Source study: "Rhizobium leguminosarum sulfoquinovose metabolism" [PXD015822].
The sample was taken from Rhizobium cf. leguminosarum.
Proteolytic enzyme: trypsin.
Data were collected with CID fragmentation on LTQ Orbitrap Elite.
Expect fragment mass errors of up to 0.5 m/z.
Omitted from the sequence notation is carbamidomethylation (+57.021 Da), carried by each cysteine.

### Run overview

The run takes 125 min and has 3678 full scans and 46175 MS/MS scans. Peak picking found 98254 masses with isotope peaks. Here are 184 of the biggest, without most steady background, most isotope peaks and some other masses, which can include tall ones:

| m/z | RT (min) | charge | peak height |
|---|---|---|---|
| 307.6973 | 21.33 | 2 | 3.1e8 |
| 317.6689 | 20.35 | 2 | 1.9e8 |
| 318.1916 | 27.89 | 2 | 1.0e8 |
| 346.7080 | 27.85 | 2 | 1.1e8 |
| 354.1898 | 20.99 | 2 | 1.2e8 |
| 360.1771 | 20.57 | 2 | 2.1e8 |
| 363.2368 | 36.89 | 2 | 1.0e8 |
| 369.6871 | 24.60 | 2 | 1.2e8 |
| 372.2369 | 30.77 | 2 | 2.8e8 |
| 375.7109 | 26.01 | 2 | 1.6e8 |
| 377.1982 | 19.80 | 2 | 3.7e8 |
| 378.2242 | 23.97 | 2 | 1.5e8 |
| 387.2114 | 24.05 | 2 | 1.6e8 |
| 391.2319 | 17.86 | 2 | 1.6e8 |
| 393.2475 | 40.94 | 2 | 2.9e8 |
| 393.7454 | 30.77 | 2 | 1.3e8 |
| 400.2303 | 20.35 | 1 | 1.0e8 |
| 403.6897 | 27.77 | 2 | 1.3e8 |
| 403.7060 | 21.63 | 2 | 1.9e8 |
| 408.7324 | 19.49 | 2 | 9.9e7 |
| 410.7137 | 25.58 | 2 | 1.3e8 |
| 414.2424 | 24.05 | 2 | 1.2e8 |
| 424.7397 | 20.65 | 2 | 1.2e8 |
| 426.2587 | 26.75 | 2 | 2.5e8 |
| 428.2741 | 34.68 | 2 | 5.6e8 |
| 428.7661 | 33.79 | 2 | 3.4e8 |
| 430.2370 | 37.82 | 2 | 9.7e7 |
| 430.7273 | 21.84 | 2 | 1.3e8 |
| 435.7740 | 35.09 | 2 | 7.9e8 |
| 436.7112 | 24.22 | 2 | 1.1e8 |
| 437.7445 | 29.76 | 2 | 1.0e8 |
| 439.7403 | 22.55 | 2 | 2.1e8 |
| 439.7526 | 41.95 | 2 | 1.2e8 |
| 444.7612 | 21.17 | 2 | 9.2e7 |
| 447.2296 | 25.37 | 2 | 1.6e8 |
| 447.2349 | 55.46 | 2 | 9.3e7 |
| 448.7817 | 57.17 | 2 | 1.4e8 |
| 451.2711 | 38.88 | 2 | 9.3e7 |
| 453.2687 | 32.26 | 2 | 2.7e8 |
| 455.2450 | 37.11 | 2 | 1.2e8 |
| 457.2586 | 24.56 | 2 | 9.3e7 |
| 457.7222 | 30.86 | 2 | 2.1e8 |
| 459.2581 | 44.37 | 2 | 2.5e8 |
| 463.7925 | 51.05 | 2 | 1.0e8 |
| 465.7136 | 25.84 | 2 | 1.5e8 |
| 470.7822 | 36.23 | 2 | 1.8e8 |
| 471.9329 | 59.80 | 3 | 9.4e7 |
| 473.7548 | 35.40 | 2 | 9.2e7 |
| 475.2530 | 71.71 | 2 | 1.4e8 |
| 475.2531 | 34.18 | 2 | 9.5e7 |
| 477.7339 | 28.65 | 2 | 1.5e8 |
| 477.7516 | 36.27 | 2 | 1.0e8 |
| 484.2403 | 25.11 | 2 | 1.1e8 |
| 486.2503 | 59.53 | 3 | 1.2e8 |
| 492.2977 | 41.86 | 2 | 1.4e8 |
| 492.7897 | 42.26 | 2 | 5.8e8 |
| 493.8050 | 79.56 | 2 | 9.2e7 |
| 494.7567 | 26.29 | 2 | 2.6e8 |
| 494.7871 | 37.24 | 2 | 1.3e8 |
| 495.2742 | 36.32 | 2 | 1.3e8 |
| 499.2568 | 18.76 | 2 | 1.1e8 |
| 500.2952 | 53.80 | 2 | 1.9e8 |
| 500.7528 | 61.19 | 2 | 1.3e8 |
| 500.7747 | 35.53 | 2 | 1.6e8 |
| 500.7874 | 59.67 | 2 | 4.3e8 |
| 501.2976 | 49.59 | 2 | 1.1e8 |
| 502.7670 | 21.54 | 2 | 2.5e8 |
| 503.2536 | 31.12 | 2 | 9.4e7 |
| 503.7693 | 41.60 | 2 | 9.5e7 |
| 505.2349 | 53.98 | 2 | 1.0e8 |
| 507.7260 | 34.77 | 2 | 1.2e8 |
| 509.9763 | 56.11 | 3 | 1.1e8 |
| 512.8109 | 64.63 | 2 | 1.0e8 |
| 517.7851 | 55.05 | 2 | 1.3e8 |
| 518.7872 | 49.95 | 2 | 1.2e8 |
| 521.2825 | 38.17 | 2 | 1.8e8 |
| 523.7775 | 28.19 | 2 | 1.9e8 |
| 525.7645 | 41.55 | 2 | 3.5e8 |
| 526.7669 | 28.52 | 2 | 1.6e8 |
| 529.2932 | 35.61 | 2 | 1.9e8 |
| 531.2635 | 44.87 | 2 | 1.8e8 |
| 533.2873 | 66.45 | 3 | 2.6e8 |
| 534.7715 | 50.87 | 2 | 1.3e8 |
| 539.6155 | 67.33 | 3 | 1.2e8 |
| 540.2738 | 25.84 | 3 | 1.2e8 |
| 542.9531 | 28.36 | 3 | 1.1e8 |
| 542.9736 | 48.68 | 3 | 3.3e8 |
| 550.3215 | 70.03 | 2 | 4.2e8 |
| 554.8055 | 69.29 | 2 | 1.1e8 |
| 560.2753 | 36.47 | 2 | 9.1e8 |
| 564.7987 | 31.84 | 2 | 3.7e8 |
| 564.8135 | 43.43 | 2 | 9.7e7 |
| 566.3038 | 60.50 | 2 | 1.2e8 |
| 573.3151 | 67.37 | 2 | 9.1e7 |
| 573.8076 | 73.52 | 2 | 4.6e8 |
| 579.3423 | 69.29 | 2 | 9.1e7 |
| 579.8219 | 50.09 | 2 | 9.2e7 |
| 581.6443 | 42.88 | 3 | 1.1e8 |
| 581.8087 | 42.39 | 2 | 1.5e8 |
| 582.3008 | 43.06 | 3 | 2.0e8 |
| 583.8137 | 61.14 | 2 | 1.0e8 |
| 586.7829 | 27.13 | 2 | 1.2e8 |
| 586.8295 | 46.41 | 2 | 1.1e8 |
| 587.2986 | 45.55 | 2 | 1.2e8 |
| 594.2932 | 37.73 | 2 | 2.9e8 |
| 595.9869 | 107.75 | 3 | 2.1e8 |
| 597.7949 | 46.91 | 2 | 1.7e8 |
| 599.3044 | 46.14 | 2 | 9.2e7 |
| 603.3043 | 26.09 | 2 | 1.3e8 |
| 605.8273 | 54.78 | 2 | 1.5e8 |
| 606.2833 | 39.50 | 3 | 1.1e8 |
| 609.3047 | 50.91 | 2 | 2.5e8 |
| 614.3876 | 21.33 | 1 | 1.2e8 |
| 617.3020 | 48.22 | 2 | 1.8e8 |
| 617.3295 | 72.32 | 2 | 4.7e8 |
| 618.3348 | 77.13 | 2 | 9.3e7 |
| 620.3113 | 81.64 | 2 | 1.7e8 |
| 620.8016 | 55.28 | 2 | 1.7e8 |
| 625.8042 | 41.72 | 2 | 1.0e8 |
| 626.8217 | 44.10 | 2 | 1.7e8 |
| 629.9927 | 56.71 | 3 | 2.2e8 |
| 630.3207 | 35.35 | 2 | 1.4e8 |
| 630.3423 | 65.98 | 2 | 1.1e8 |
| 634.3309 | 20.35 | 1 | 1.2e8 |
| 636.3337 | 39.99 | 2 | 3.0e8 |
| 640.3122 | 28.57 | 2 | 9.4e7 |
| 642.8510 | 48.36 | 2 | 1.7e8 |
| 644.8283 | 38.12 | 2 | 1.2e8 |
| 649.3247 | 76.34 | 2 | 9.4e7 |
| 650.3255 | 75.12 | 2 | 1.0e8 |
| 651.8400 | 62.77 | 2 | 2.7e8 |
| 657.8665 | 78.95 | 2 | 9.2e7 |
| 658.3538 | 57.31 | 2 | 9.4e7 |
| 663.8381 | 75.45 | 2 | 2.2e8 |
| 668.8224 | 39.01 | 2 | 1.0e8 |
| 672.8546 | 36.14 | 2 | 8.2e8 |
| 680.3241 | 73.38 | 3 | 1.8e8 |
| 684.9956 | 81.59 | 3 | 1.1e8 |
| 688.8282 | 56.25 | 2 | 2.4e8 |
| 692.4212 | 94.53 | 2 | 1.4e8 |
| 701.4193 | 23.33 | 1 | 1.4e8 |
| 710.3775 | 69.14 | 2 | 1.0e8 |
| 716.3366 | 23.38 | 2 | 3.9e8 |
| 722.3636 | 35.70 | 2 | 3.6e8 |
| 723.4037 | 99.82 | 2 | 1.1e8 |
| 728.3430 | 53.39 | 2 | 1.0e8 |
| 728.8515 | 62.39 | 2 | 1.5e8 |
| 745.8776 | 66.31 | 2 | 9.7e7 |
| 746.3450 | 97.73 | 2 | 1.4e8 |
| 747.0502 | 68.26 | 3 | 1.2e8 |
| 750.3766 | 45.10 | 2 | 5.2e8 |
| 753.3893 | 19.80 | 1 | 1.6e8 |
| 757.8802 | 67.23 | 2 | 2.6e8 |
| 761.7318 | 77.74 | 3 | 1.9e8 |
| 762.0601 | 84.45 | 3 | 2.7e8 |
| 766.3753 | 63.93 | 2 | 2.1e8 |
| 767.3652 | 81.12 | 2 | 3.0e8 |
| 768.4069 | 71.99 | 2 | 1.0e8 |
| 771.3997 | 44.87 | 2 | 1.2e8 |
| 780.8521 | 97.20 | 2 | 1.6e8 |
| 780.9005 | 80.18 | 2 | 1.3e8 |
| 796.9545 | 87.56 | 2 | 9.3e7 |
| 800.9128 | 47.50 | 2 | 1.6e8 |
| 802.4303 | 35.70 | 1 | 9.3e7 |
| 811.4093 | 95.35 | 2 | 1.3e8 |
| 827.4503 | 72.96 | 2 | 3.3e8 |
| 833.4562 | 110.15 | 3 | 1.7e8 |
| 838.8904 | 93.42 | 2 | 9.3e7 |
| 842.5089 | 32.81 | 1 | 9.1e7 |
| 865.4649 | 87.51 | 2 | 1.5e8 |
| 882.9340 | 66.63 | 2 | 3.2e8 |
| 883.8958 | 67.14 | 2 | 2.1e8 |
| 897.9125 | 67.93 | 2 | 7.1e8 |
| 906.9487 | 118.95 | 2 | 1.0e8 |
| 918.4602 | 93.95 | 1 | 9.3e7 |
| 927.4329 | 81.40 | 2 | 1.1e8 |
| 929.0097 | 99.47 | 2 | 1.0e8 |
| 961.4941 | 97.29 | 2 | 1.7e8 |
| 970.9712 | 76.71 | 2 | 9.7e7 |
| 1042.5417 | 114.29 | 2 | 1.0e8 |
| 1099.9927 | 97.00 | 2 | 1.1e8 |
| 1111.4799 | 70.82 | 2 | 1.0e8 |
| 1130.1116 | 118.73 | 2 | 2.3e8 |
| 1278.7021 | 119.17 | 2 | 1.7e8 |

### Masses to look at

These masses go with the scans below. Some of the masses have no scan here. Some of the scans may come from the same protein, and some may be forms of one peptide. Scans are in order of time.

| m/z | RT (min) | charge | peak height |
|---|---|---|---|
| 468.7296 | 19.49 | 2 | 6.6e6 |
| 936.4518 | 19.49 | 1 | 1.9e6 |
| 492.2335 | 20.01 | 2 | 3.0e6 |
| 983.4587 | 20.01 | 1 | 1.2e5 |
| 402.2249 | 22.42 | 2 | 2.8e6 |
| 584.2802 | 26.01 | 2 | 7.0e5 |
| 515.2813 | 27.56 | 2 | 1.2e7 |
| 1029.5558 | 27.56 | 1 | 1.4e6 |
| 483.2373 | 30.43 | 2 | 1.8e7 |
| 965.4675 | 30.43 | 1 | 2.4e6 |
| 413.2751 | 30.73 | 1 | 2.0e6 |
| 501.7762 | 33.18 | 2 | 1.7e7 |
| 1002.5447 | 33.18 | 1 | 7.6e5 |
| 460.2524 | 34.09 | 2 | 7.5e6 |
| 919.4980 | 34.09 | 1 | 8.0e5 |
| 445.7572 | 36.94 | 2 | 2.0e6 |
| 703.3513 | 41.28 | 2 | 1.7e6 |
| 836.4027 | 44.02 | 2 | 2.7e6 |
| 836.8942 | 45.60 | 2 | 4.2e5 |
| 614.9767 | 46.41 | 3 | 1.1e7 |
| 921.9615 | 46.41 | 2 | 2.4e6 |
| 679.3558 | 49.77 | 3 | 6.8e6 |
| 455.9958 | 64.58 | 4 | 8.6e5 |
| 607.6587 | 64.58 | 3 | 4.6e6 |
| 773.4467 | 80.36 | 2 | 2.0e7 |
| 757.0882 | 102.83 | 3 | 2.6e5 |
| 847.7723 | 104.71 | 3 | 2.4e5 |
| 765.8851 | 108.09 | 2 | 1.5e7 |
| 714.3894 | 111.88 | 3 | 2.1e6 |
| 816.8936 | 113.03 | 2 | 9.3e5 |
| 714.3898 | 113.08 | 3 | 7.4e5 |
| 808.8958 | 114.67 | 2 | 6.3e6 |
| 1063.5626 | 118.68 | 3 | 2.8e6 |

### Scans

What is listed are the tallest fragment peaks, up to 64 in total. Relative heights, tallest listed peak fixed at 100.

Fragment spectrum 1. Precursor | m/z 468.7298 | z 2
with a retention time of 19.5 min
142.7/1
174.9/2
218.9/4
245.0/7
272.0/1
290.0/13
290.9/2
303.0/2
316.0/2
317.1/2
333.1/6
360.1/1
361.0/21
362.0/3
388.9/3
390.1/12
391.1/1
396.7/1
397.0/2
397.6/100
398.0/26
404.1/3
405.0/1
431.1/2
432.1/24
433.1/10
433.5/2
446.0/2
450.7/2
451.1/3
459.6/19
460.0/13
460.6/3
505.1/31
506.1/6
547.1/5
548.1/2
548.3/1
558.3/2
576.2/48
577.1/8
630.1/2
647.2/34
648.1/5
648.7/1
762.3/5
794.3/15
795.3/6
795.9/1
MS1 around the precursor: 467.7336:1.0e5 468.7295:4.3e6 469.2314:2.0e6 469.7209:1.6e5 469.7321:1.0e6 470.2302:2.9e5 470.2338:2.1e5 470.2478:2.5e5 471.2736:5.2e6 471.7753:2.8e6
Fragment matches: 174.9 y1, 303.0 y2, 390.1 y3, 505.1 y4, 576.2 y5, 647.2 y6, 794.3 y7, 397.6 y7++, 290.0 b3, 361.0 b4, 432.1 b5, 547.1 b6, 762.3 b8, 333.1 a4, 404.1 a5, 459.6 precursor-H2O++, 362.0 b4 isotope, 391.1 y3 isotope, 506.1 y4 isotope, 548.1 b6 isotope, 577.1 y5 isotope, 648.1 y6 isotope, 795.3 y7 isotope
Sequences that fit:
1) AAFAADSQR | 99%

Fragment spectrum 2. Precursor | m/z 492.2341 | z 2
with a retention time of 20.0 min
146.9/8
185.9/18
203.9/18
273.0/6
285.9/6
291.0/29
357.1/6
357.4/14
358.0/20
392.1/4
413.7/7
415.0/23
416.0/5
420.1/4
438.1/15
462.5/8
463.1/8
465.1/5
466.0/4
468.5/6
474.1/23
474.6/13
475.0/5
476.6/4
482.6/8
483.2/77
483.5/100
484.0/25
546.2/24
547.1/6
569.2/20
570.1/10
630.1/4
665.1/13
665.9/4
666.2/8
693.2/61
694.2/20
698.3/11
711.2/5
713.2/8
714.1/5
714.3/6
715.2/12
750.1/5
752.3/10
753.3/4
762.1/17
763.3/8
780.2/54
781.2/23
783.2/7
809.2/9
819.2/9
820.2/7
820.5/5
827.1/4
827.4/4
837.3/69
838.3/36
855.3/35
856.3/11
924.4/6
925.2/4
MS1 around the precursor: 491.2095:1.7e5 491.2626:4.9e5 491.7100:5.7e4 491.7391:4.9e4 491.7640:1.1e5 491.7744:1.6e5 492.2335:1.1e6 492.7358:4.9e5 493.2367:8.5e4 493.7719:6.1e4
Fragment matches: 146.9 y1, 203.9 y2, 291.0 y3, 438.1 y4, 569.2 y5, 698.3 y6, 827.4 y7, 285.9 b2, 415.0 b3, 546.2 b4, 693.2 b5, 780.2 b6, 837.3 b7, 273.0 y3-H2O, 420.1 y4-H2O, 762.1 b6-H2O, 819.2 b7-H2O, 752.3 a6, 809.2 y7-H2O or a7, 483.5 precursor-H2O++, 416.0 b3 isotope, 547.1 b4 isotope, 570.1 y5 isotope, 694.2 b5 isotope, 781.2 b6 isotope, 838.3 b7 isotope
Sequences that fit:
1) REEMFSGK | 99%

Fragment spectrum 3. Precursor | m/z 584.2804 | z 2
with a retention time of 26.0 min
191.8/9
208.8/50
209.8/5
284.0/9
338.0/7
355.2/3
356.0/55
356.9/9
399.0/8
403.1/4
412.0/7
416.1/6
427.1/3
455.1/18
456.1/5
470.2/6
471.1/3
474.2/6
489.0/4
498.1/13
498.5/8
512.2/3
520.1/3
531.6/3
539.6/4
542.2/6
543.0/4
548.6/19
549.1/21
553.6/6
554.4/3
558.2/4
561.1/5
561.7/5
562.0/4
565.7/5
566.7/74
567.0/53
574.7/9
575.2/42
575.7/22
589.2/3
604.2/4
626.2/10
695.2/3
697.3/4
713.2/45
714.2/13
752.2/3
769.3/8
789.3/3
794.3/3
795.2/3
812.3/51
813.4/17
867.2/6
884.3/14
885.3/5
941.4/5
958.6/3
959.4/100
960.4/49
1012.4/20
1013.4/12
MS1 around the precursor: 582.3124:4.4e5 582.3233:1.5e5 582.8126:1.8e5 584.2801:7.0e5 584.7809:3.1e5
Fragment matches: 284.0 y3, 399.0 y4, 512.2 y5, 626.2 y6, 713.2 y7, 812.3 y8, 959.4 y9, 549.1 y10++, 356.0 b3, 455.1 b4, 542.2 b5, 769.3 b7, 884.3 b8, 1012.4 b10, 695.2 y7-H2O, 794.3 y8-H2O, 338.0 b3-H2O, 752.2 b7-NH3, 867.2 b8-NH3, 427.1 a4, 575.2 precursor-H2O++, 356.9 b3 isotope, 456.1 b4 isotope, 714.2 y7 isotope, 813.4 y8 isotope, 885.3 b8 isotope, 960.4 y9 isotope, 1013.4 b10 isotope
Sequences that fit:
1) AHFVSNIDGAH | 99%

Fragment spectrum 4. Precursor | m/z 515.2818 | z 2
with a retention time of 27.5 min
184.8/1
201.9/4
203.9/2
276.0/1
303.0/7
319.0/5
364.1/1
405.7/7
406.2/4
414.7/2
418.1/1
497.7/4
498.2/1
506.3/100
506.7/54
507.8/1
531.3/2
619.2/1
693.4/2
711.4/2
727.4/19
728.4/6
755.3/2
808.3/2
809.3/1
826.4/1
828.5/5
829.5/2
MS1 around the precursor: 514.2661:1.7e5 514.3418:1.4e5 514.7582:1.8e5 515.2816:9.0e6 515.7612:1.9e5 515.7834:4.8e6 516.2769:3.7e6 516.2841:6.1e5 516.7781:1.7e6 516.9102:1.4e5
Fragment matches: 319.0 y3, 727.4 y7, 828.5 y8, 201.9 b2, 303.0 b3, 405.7 y8-H2O++, 693.4 b7-H2O, 506.3 precursor-H2O++, 728.4 y7 isotope, 829.5 y8 isotope
Sequences that fit:
1) SNTPVLVDGK | 99%

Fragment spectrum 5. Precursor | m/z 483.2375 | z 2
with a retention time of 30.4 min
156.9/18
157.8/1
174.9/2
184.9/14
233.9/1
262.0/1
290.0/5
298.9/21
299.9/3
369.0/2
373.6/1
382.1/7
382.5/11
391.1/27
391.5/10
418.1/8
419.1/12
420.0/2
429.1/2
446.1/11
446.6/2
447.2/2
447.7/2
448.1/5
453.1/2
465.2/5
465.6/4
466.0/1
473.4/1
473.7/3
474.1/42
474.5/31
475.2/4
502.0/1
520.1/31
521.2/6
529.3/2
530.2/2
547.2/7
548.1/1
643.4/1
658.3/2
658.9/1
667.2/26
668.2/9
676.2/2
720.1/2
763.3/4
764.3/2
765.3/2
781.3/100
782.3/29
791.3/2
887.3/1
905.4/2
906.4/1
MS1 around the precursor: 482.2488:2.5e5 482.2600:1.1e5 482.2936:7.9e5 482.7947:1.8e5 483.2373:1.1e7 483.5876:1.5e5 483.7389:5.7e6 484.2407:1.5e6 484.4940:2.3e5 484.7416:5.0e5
Fragment matches: 290.0 y2, 419.1 y3, 520.1 y4, 667.2 y5, 781.3 y6, 391.1 y6++, 447.7 y7++, 184.9 b2, 298.9 b3, 446.1 b4, 547.2 b5, 676.2 b6, 791.3 b7, 382.1 y6-H2O++, 530.2 b5-NH3, 418.1 a4, 156.9 a2 or y1-H2O, 474.1 precursor-H2O++, 420.0 y3 isotope, 521.2 y4 isotope, 548.1 b5 isotope, 668.2 y5 isotope, 782.3 y6 isotope
Sequences that fit:
1) AINFTEDR | 99%

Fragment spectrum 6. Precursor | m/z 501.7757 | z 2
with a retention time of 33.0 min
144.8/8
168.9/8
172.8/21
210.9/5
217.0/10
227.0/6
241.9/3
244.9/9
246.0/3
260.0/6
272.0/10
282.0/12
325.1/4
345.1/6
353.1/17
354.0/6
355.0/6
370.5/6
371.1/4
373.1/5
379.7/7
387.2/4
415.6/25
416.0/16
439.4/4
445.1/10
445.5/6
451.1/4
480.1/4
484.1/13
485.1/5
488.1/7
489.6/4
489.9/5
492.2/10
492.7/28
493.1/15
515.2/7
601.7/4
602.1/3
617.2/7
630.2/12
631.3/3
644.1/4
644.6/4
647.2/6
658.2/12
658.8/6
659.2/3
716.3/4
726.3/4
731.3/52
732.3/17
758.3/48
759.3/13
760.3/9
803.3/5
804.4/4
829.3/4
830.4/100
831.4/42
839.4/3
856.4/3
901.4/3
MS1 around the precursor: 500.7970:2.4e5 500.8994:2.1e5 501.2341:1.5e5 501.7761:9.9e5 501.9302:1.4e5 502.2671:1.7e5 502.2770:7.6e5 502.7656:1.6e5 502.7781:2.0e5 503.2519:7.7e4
Fragment matches: 260.0 y2, 373.1 y3, 617.2 y5, 731.3 y6, 830.4 y7, 415.6 y7++, 901.4 y8, 272.0 b3, 630.2 b6, 856.4 b8, 484.1 b5-NH3, 726.3 b7-NH3, 839.4 b8-NH3, 492.7 precursor-H2O++, 485.1 b5-NH3 isotope, 631.3 b6 isotope, 732.3 y6 isotope, 831.4 y7 isotope
Sequences that fit:
1) TAVNDEILK | 90%

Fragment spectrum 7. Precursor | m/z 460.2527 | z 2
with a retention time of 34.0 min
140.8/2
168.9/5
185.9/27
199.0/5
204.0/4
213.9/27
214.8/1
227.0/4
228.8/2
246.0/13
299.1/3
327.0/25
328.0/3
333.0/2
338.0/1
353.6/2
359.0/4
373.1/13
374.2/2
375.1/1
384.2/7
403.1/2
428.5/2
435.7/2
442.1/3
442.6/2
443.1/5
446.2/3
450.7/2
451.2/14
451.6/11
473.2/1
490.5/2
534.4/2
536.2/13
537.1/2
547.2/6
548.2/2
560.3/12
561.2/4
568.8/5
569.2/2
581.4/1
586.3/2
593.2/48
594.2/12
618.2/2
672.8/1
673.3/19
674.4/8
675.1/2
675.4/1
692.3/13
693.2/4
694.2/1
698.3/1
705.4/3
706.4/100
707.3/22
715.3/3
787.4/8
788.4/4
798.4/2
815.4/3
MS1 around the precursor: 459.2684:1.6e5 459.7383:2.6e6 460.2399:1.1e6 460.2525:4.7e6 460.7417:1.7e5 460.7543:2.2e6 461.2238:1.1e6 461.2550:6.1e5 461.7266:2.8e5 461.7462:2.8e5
Fragment matches: 373.1 y3, 536.2 y4, 593.2 y5, 706.4 y6, 213.9 b2, 327.0 b3, 384.2 b4, 547.2 b5, 787.4 y7-H2O, 185.9 a2, 299.1 a3, 451.2 precursor-H2O++, 374.2 y3 isotope, 537.1 y4 isotope, 548.2 b5 isotope, 594.2 y5 isotope, 707.3 y6 isotope
Sequences that fit:
1) NVLGYPTR | 98%

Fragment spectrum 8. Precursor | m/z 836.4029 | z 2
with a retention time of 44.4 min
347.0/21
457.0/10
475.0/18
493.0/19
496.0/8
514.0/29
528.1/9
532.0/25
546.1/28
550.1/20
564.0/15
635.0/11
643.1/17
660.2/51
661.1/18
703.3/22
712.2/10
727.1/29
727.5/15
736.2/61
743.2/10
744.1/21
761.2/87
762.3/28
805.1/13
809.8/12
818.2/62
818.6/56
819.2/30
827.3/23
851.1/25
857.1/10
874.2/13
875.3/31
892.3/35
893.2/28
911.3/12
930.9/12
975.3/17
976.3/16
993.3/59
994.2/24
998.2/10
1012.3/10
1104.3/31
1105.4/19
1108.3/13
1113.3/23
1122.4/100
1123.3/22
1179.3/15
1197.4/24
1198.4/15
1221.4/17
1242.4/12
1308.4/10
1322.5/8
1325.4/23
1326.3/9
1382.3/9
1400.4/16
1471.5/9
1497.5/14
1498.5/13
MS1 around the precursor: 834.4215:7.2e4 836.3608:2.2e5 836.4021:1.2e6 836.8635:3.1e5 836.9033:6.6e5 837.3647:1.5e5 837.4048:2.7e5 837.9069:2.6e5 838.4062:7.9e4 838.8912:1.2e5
Fragment matches: 347.0 y3, 475.0 y4, 546.1 y5, 660.2 y6, 761.2 y7, 892.3 y8, 993.3 y9, 1122.4 y10, 1221.4 y11, 1322.5 y12, 712.2 y13++, 550.1 b5, 911.3 b8, 1012.3 b9, 1197.4 b11, 1325.4 b12, 1497.5 b14, 528.1 y5-H2O, 875.3 y8-NH3, 975.3 y9-H2O, 532.0 b5-H2O, 1108.3 b10-H2O, 1179.3 b11-H2O, 1308.4 b12-NH3, 827.3 precursor-H2O++, 994.2 y9 isotope, 1123.3 y10 isotope, 1198.4 b11 isotope, 1326.3 b12 isotope, 1498.5 b14 isotope
Sequences that fit:
1) TFTTVETMTNAQTAR | 99%

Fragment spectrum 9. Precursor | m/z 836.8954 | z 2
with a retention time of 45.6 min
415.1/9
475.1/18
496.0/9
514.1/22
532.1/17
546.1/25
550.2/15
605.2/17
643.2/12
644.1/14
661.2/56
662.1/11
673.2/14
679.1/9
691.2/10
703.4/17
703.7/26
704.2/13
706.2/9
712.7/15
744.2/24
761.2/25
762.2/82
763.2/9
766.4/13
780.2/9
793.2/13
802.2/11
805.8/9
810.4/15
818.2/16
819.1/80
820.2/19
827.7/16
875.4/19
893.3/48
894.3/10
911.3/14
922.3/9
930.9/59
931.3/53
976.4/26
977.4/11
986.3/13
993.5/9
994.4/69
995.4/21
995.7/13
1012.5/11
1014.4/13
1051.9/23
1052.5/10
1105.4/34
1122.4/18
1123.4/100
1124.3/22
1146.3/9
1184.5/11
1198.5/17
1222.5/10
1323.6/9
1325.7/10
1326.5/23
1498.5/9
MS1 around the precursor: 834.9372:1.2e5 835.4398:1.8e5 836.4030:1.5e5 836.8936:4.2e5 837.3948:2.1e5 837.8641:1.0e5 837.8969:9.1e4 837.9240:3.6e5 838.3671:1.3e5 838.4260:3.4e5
Compared with scan 8, this peptide measures about 0.98 Da heavier. The peaks in common include that scan's b5, b8, b9, y4 and y5.
Fragment matches: 475.1 y4, 546.1 y5, 661.2 y6, 762.2 y7, 893.3 y8, 994.4 y9, 1123.4 y10, 1222.5 y11, 1323.6 y12, 550.2 b5, 679.1 b6, 780.2 b7, 911.3 b8, 1012.5 b9, 1198.5 b11, 1326.5 b12, 1498.5 b14, 643.2 y6-H2O, 976.4 y9-H2O, 532.1 b5-H2O, 827.7 precursor-H2O++, 662.1 y6 isotope, 763.2 y7 isotope, 894.3 y8 isotope, 977.4 y9-H2O isotope, 995.4 y9 isotope, 1124.3 y10 isotope
Sequences that fit:
1) TFTTVETMTN[Deamidated]AQTAR | 98%

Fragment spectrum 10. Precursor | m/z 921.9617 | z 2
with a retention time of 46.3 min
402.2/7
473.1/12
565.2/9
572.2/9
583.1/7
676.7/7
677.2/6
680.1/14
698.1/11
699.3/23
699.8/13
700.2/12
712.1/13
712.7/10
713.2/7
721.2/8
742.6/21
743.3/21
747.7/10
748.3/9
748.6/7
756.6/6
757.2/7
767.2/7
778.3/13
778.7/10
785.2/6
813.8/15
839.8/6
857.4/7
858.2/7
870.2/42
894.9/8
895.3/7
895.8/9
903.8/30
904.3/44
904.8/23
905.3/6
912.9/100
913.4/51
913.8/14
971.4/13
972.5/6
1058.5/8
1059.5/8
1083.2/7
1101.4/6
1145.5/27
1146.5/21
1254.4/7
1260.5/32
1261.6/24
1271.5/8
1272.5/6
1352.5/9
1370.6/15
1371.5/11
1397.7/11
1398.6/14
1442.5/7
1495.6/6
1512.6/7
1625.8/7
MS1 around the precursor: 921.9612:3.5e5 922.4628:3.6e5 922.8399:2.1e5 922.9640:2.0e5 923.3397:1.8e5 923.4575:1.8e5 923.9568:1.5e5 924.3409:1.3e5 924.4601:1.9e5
Fragment matches: 402.2 y4, 473.1 y5, 572.2 y6, 870.2 y9, 971.4 y10, 1058.5 y11, 1145.5 y12, 1260.5 y13, 1397.7 y14, 699.3 y14++, 778.3 y16++, 857.4 y18++, 583.1 b6, 698.1 b7, 785.2 b8, 1101.4 b11, 1271.5 b13, 1370.6 b14, 721.2 b15++, 1512.6 b16, 1625.8 b17, 565.2 b6-H2O, 680.1 b7-H2O, 767.2 b8-H2O, 1083.2 b11-H2O, 1254.4 b13-NH3, 1352.5 b14-H2O, 1495.6 b16-NH3, 757.2 a8, 813.8 y17++ or b17++, 912.9 precursor-H2O++, 972.5 y10 isotope, 1146.5 y12 isotope, 1261.6 y13 isotope, 1272.5 b13 isotope, 1371.5 b14 isotope
Sequences that fit:
1) ESAASHDSSTQGLVAALAK | 99%

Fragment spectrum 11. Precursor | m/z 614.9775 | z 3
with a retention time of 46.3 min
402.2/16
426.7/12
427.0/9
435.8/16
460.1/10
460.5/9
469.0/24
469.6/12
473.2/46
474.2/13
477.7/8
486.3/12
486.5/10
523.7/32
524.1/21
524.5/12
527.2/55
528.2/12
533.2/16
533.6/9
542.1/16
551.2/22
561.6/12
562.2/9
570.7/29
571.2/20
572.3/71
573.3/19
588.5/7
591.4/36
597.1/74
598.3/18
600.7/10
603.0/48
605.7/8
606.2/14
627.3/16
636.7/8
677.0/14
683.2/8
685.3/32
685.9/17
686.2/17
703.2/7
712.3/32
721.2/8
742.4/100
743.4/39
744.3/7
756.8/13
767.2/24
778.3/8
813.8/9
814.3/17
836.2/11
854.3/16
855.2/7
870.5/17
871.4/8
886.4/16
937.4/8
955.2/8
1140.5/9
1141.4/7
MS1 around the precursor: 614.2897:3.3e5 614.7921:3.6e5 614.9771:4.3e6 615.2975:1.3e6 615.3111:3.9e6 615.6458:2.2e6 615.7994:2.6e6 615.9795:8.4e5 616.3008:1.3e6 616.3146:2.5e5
Same neutral mass as scan 10, at another charge and at about the same time. Shared peaks include that scan's b15++, y4, y5, y6, y9 and y16++.
Fragment matches: 402.2 y4, 473.2 y5, 572.3 y6, 685.3 y7, 742.4 y8, 870.5 y9, 435.8 y9++, 486.3 y10++, 778.3 y16++, 814.3 y17++, 551.2 b11++, 636.7 b13++, 685.9 b14++, 721.2 b15++, 756.8 b16++, 767.2 b8-H2O, 854.3 b9-H2O, 570.7 b12-H2O++, 627.3 b13-H2O++, 712.3 b15-H2O++, 474.2 y5 isotope, 743.4 y8 isotope, 855.2 b9-H2O isotope, 871.4 y9 isotope
Sequences that fit:
1) ESAASHDSSTQGLVAALAK | 99%

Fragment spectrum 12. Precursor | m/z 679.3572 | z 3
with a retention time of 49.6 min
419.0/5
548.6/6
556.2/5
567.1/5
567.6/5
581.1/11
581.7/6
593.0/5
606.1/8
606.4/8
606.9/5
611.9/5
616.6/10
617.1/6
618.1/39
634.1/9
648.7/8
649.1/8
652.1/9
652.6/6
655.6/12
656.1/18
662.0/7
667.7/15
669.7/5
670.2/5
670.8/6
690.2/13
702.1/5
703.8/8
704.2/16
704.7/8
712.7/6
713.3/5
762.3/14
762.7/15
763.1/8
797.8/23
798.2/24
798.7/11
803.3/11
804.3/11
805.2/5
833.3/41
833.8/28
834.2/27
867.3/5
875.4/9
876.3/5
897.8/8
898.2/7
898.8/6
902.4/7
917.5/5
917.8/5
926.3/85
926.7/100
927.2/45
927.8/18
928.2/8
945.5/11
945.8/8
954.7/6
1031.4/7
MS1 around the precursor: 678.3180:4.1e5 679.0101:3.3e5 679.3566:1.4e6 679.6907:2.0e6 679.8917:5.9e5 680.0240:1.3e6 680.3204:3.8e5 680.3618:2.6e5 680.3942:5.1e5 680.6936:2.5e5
Fragment matches: 634.1 y6, 875.4 y9, 649.1 y12++, 712.7 y13++, 762.7 y14++, 798.2 y15++, 833.3 y16++, 897.8 y17++, 926.7 y18++, 618.1 y18+++, 581.1 b11++, 616.6 b12++, 652.1 b13++, 945.5 b19++, 876.3 y9 isotope
Sequences that fit:
1) ALGEAAVQHHFAAVSTALDK | 99%

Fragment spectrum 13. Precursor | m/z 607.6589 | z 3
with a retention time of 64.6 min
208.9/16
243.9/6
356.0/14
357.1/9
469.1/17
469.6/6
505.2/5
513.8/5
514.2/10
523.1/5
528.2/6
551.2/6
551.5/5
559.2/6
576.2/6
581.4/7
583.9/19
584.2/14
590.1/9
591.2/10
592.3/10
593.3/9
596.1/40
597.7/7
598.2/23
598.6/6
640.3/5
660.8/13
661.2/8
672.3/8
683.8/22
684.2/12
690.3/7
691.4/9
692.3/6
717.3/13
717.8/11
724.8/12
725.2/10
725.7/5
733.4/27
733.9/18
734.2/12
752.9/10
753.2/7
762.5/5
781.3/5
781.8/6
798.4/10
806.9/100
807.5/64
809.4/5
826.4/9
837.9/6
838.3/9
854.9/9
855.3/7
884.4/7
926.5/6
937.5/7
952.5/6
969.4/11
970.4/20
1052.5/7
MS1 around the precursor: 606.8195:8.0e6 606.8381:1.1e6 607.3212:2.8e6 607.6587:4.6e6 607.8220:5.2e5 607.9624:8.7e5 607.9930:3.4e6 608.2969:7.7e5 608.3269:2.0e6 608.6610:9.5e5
Compared with scan 3, the neutral mass is about 653.41 Da heavier. Shared peaks include scan 3's b3 and b8. Shifted by that mass: scan 3's y3 to 937.5 (y9 here), y4 to 1052.5 (y10 here).
Fragment matches: 672.3 y6, 809.4 y7, 937.5 y9, 469.1 y9++, 1052.5 y10, 683.8 y13++, 733.4 y14++, 806.9 y15++, 584.2 y16+++, 208.9 b2, 356.0 b3, 884.4 b8, 838.3 b16++, 514.2 a5, 725.2 b14++ or y14-NH3++
Sequences that fit:
1) AHFVSNIDGAHIADILK | 99%

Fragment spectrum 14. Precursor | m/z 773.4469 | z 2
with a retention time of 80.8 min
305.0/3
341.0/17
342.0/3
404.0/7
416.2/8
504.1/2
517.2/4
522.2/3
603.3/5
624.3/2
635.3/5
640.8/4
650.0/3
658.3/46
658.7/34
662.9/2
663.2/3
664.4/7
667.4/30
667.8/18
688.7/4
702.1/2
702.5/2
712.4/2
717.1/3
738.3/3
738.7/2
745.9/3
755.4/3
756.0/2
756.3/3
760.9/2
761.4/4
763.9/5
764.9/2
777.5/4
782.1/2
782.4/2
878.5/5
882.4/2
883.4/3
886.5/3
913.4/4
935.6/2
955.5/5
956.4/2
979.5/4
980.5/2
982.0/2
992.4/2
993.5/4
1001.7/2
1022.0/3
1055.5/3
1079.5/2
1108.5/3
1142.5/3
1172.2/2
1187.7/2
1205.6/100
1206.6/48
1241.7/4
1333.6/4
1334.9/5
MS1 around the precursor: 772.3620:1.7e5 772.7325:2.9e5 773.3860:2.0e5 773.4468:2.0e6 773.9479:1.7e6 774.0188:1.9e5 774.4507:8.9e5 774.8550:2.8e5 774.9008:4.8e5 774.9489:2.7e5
Fragment matches: 305.0 y3, 404.0 y4, 517.2 y5, 664.4 y6, 777.5 y7, 878.5 y8, 979.5 y9, 1108.5 y10, 1205.6 y11, 603.3 y11++, 1333.6 y12, 667.4 y12++, 341.0 b3, 882.4 b8, 1142.5 b10, 1241.7 b11, 1187.7 y11-H2O, 658.3 y12-H2O++, 980.5 y9 isotope, 1206.6 y11 isotope
Sequences that fit:
1) LVQPETTLFIVASK | 99%

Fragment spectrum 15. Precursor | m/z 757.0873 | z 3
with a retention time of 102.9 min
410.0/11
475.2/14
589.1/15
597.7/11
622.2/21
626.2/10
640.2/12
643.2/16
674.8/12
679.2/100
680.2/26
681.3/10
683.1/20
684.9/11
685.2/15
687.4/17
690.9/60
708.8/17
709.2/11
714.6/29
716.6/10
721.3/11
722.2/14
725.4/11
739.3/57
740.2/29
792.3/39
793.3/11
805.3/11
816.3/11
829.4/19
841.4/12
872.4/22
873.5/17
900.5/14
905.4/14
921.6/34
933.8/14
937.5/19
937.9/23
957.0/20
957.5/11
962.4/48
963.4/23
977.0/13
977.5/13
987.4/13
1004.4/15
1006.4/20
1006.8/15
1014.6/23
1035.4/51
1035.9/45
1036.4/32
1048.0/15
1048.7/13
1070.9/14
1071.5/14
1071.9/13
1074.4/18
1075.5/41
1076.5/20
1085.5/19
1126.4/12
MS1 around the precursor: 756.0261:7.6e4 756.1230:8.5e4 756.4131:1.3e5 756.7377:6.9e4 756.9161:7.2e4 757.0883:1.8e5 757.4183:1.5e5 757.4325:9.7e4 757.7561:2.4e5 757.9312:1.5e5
Fragment matches: 475.2 y3, 622.2 y4, 679.2 y5, 792.3 y6, 905.4 y7, 962.4 y8, 1075.5 y9, 708.8 y12++, 937.9 y16++, 987.4 y17++, 1035.4 y18++, 690.9 y18+++, 1070.9 y19++, 626.2 b6, 597.7 b11++, 683.1 b13++, 739.3 b14++, 1048.0 b19++, 680.2 y5 isotope, 793.3 y6 isotope, 963.4 y8 isotope, 1076.5 y9 isotope
Sequences that fit:
1) KAPVTENLPMLLGLIGFYHR | 99%

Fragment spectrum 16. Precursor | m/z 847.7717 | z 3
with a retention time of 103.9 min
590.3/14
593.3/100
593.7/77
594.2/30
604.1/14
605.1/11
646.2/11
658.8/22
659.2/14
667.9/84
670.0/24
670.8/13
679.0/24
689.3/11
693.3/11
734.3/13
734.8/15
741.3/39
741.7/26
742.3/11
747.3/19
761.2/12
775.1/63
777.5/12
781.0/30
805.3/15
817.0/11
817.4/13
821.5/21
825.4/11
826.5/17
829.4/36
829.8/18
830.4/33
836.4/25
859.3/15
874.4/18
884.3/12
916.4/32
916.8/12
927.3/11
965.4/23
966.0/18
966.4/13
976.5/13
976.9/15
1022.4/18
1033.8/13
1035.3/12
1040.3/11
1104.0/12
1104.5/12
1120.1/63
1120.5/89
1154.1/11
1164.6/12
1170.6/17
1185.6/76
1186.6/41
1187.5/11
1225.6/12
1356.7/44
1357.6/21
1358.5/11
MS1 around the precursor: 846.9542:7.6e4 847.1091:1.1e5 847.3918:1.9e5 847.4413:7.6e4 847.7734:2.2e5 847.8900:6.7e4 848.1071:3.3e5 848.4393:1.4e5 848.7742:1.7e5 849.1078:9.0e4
Fragment matches: 590.3 y6, 689.3 y7, 874.4 y9, 1185.6 y12, 593.3 y12++, 658.8 y13++, 829.8 y16++, 916.4 y18++, 965.4 y19++, 1022.4 y20++, 1120.5 y22++, 1170.6 y23++, 826.5 b8, 1225.6 b12, 1356.7 b13, 679.0 b13++, 927.3 b18++, 976.5 b19++, 1104.5 b22++, 1186.6 y12 isotope, 1357.6 b13 isotope
Sequences that fit:
1) SNTPVLVDGKDVMPDVNAVLAAMGK | 99%

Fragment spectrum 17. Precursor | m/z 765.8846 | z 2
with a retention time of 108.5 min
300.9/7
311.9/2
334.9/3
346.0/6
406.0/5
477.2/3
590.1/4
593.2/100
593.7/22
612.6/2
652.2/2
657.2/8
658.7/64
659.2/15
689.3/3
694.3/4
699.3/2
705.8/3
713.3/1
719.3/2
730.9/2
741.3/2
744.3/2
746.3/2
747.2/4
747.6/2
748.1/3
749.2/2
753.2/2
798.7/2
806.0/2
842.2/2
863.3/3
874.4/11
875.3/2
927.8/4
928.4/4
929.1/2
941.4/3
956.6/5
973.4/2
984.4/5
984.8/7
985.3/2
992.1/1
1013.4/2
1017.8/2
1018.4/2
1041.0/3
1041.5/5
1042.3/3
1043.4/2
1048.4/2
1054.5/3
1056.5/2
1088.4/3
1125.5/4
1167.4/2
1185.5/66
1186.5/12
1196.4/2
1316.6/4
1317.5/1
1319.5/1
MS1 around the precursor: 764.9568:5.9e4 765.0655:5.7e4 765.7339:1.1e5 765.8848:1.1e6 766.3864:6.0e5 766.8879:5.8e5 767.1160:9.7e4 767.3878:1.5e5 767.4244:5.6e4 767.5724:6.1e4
Compared with scan 16, this peptide measures about 1010.54 Da lighter. Recurring here: scan 16's y6, y7, y9, y12, y12++ and y13++. Moved by the same mass: scan 16's b13 to 346.0 (b3 here).
Fragment matches: 334.9 y3, 406.0 y4, 477.2 y5, 590.1 y6, 689.3 y7, 874.4 y9, 1088.4 y11, 1185.5 y12, 593.2 y12++, 1316.6 y13, 658.7 y13++, 346.0 b3, 657.2 b6, 941.4 b9, 1054.5 b10, 1125.5 b11, 1196.4 b12, 753.2 b7-H2O, 875.3 y9 isotope, 1186.5 y12 isotope, 1317.5 y13 isotope
Sequences that fit:
1) DVMPDVNAVLAAMGK | 99%

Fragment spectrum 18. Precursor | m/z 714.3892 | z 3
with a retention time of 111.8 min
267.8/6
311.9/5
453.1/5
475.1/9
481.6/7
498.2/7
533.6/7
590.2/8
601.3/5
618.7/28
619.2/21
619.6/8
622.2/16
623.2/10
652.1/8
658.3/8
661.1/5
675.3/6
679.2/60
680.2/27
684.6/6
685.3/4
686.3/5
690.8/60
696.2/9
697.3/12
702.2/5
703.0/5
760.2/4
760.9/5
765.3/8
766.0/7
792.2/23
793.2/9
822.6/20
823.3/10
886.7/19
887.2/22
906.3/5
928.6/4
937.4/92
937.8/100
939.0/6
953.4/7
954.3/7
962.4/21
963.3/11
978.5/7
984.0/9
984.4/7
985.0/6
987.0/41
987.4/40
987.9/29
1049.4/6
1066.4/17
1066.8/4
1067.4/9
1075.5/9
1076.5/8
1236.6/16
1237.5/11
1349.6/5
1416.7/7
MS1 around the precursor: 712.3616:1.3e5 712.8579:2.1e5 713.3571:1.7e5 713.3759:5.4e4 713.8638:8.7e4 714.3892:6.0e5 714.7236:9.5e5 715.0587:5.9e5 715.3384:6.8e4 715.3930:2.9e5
Compared with scan 15, this peptide measures about 128.09 Da lighter. Recurring here: scan 15's y4, y5, y6, y8, y9, y16++, y17++ and y18+++. Moved by the same mass, divided by the ion's charge: scan 15's b6 to 498.2 (b5 here), b11++ to 533.6 (b10++ here), b13++ to 618.7 (b12++ here), b14++ to 675.3 (b13++ here), b19++ to 984.0 (b18++ here).
Fragment matches: 475.1 y3, 622.2 y4, 679.2 y5, 792.2 y6, 453.1 y7++, 962.4 y8, 481.6 y8++, 1075.5 y9, 1416.7 y12, 765.3 y13++, 822.6 y14++, 887.2 y15++, 937.8 y16++, 987.0 y17++, 658.3 y17+++, 690.8 y18+++, 498.2 b5, 953.4 b9, 1066.4 b10, 533.6 b10++, 590.2 b11++, 1236.6 b12, 618.7 b12++, 1349.6 b13, 675.3 b13++, 984.0 b18++, 697.3 a7, 680.2 y5 isotope, 793.2 y6 isotope, 963.3 y8 isotope, 1237.5 b12 isotope
Sequences that fit:
1) APVTENLPMLLGLIGFYHR | 99%

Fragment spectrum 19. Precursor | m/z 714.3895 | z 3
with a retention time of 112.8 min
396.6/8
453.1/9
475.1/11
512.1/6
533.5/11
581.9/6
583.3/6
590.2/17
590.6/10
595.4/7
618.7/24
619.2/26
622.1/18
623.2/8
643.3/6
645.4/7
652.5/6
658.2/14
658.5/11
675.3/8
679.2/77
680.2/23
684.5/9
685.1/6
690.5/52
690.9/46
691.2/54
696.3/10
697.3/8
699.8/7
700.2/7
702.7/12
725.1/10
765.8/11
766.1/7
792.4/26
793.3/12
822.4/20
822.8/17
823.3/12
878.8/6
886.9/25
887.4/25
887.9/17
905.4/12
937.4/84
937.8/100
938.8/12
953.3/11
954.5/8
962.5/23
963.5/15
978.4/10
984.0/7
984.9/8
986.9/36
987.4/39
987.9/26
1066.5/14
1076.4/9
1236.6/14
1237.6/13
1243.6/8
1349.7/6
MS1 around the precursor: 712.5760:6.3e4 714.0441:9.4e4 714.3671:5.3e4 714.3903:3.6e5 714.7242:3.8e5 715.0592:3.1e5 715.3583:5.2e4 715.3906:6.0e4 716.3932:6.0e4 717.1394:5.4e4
The same precursor as scan 18. The peaks in common include that scan's y6, y8, y14++, y15++, y16++, y17++, y17+++ and y18+++.
Fragment matches: 475.1 y3, 622.1 y4, 679.2 y5, 792.4 y6, 905.4 y7, 962.5 y8, 765.8 y13++, 822.8 y14++, 886.9 y15++, 937.8 y16++, 987.4 y17++, 658.5 y17+++, 690.9 y18+++, 1066.5 b10, 590.2 b11++, 1236.6 b12, 618.7 b12++, 1349.7 b13, 675.3 b13++, 984.0 b18++, 699.8 y12-H2O++, 623.2 y4 isotope, 680.2 y5 isotope, 793.3 y6 isotope, 963.5 y8 isotope, 1237.6 b12 isotope
Sequences that fit:
1) APVTENLPMLLGLIGFYHR | 99%

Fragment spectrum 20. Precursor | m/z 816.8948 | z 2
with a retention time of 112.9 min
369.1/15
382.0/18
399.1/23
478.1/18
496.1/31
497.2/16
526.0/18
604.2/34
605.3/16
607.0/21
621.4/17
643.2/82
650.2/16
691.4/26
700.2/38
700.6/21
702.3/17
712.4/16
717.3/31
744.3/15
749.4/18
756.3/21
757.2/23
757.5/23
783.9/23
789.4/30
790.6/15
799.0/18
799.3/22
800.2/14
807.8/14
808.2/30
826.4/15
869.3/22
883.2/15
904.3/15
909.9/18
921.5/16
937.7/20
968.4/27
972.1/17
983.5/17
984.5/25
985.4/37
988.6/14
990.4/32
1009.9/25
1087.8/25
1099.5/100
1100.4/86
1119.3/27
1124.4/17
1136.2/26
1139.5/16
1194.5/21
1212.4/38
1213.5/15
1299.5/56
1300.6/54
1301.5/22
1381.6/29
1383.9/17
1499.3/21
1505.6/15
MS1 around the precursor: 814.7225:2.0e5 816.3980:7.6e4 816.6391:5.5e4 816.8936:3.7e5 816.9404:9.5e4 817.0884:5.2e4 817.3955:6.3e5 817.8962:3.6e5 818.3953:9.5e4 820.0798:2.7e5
Fragment matches: 496.1 y4, 643.2 y5, 756.3 y6, 869.3 y7, 1099.5 y9, 1212.4 y10, 1299.5 y11, 650.2 y11++, 700.2 y12++, 990.4 b9, 478.1 y4-H2O, 1381.6 b12-H2O or y12-NH3, 807.8 precursor-H2O++, 1100.4 y9 isotope, 1213.5 y10 isotope, 1300.6 y11 isotope
Sequences that fit:
1) FSVSLDDLLM[Oxidation]DFSK | 99%

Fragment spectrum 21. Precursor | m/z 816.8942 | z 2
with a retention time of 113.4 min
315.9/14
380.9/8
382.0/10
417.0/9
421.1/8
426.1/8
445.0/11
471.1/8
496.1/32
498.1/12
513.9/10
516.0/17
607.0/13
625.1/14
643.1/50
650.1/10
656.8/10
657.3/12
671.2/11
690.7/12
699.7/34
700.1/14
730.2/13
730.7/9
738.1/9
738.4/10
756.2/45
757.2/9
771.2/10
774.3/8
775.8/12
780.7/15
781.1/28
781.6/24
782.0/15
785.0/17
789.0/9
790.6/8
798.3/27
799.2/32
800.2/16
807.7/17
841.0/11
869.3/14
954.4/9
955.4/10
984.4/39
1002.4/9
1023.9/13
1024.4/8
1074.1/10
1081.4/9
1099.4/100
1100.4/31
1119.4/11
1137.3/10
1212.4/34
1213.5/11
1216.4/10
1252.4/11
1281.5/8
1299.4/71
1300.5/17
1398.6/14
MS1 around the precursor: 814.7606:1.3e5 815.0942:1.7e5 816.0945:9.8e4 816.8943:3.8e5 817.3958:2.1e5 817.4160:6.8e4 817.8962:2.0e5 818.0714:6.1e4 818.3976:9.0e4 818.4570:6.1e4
Same precursor as scan 20. The peaks in common include that scan's y4, y5, y6, y7, y9, y10 and y11.
Fragment matches: 380.9 y3, 496.1 y4, 643.1 y5, 756.2 y6, 869.3 y7, 984.4 y8, 1099.4 y9, 1212.4 y10, 1299.4 y11, 1398.6 y12, 699.7 y12++, 421.1 b4, 1137.3 b10, 1252.4 b11, 625.1 y5-H2O, 1081.4 y9-H2O, 315.9 b3-H2O, 1119.4 b10-H2O, 807.7 precursor-H2O++, 757.2 y6 isotope, 1100.4 y9 isotope, 1213.5 y10 isotope, 1300.5 y11 isotope
Sequences that fit:
1) FSVSLDDLLM[Oxidation]DFSK | 99%

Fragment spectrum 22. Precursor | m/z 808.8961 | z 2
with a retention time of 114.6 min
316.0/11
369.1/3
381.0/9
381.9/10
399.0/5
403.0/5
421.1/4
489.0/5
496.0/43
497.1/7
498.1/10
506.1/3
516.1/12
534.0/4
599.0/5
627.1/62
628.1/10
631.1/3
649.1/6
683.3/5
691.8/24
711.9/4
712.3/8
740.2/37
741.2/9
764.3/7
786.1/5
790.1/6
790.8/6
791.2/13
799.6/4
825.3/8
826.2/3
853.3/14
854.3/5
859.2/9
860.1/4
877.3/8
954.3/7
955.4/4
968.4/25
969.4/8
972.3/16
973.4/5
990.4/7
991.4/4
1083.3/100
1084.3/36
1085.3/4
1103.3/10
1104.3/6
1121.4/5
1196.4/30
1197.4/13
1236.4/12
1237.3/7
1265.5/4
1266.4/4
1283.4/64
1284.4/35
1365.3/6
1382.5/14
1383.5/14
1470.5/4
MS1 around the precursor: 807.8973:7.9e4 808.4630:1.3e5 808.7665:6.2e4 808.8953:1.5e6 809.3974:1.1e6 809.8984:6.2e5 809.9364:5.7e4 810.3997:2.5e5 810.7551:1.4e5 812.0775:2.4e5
Compared with scan 21, this peptide measures about 16.00 Da lighter. Recurring here: that scan's b4, y3 and y4. Moved by the same mass: scan 21's b10 to 1121.4, b11 to 1236.4, y5 to 627.1, y6 to 740.2, y7 to 853.3.
Fragment matches: 381.0 y3, 496.0 y4, 627.1 y5, 740.2 y6, 853.3 y7, 968.4 y8, 1083.3 y9, 1196.4 y10, 1283.4 y11, 1382.5 y12, 691.8 y12++, 421.1 b4, 534.0 b5, 649.1 b6, 764.3 b7, 877.3 b8, 990.4 b9, 1121.4 b10, 1236.4 b11, 1383.5 b12, 1470.5 b13, 1265.5 y11-H2O, 316.0 b3-H2O, 403.0 b4-H2O, 516.1 b5-H2O, 631.1 b6-H2O, 859.2 b8-H2O, 972.3 b9-H2O, 1103.3 b10-H2O, 506.1 a5, 497.1 y4 isotope, 628.1 y5 isotope, 741.2 y6 isotope, 854.3 y7 isotope, 860.1 b8-H2O isotope, 969.4 y8 isotope, 991.4 b9 isotope, 1084.3 y9 isotope, 1104.3 b10-H2O isotope, 1197.4 y10 isotope, 1237.3 b11 isotope, 1284.4 y11 isotope
Sequences that fit:
1) FSVSLDDLLMDFSK | 99%

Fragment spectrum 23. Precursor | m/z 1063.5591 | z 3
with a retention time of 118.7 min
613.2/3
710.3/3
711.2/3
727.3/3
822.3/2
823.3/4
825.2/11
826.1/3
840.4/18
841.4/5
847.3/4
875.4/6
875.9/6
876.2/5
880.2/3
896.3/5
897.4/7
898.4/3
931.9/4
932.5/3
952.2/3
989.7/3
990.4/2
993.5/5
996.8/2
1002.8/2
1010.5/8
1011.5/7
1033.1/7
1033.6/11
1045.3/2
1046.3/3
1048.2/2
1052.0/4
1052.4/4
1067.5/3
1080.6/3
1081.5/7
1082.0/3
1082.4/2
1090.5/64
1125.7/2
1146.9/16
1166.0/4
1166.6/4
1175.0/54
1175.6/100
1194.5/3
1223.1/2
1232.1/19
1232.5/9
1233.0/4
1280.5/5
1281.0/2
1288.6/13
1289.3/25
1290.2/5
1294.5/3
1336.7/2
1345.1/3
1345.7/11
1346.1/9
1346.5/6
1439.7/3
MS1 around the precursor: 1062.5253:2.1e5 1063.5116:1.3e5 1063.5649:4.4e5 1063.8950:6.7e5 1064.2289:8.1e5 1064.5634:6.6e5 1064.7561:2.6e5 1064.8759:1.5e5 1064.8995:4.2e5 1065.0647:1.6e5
Fragment matches: 825.2 y7, 896.3 y8, 1294.5 y12, 875.4 y17++, 931.9 y18++, 1033.1 y20++, 1175.6 y24++, 1232.1 y25++, 1288.6 y26++, 1345.7 y27++, 613.2 b6, 727.3 b7, 840.4 b8, 897.4 b9, 1010.5 b10, 1067.5 b11, 1439.7 b15, 823.3 b8-NH3, 993.5 b10-NH3, 1194.5 b13-NH3, 1090.5 b23++ or y22++, 1146.9 y23++ or b24++, 826.1 y7 isotope, 841.4 b8 isotope, 898.4 b9 isotope
Sequences that fit:
1) AITDVINIGIGGSDLGPVMATLALAPFHDGPR | 99%

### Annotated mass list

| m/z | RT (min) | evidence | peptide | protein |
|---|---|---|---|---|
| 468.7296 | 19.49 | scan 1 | AAFAADSQR | a variant or close relative of pgi |
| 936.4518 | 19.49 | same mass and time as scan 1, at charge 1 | AAFAADSQR | a variant or close relative of pgi |
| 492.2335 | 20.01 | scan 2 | REEMFSGK | pgi |
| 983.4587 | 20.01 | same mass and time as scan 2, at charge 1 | REEMFSGK | pgi |
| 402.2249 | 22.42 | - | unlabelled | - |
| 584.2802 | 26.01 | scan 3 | AHFVSNIDGAH | pgi |
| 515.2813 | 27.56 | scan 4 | SNTPVLVDGK | pgi |
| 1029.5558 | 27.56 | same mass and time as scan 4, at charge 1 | SNTPVLVDGK | pgi |
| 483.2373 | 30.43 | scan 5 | AINFTEDR | a variant or close relative of pgi |
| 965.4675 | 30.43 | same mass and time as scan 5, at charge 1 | AINFTEDR | a variant or close relative of pgi |
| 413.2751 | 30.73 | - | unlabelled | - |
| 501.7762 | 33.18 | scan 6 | TAVNDEILK | a variant or close relative of pgi |
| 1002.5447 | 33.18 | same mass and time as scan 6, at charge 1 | TAVNDEILK | a variant or close relative of pgi |
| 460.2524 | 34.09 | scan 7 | NVLGYPTR | a variant or close relative of pgi |
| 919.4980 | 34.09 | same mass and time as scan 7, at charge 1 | NVLGYPTR | a variant or close relative of pgi |
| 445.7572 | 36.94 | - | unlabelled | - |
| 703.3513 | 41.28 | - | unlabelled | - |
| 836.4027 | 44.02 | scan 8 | TFTTVETMTNAQTAR | pgi |
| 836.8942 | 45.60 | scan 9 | TFTTVETMTN[Deamidated]AQTAR | pgi |
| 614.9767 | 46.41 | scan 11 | ESAASHDSSTQGLVAALAK | a variant or close relative of pgi |
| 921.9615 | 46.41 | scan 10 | ESAASHDSSTQGLVAALAK | a variant or close relative of pgi |
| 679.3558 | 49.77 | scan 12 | ALGEAAVQHHFAAVSTALDK | pgi |
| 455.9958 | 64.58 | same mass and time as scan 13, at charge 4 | AHFVSNIDGAHIADILK | pgi |
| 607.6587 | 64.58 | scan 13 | AHFVSNIDGAHIADILK | pgi |
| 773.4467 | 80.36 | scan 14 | LVQPETTLFIVASK | pgi |
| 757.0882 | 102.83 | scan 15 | KAPVTENLPMLLGLIGFYHR | a variant or close relative of pgi |
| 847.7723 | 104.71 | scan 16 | SNTPVLVDGKDVMPDVNAVLAAMGK | pgi |
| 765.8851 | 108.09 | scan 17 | DVMPDVNAVLAAMGK | pgi |
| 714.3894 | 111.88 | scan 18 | APVTENLPMLLGLIGFYHR | a variant or close relative of pgi |
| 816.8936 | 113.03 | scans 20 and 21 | FSVSLDDLLM[Oxidation]DFSK | pgi |
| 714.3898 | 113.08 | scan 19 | APVTENLPMLLGLIGFYHR | a variant or close relative of pgi |
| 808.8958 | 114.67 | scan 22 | FSVSLDDLLMDFSK | pgi |
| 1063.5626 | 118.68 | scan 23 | AITDVINIGIGGSDLGPVMATLALAPFHDGPR | pgi |

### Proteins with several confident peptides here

- Scans 1, 2, 3, 4, 5, 6, 7, 8, 9, 10, 11, 12, 13, 14, 15, 16, 17, 18, 19, 20, 21, 22 and 23: 18 peptides of Glucose-6-phosphate isomerase (pgi, B5ZNS9, Rhizobium leguminosarum) or of its close relatives.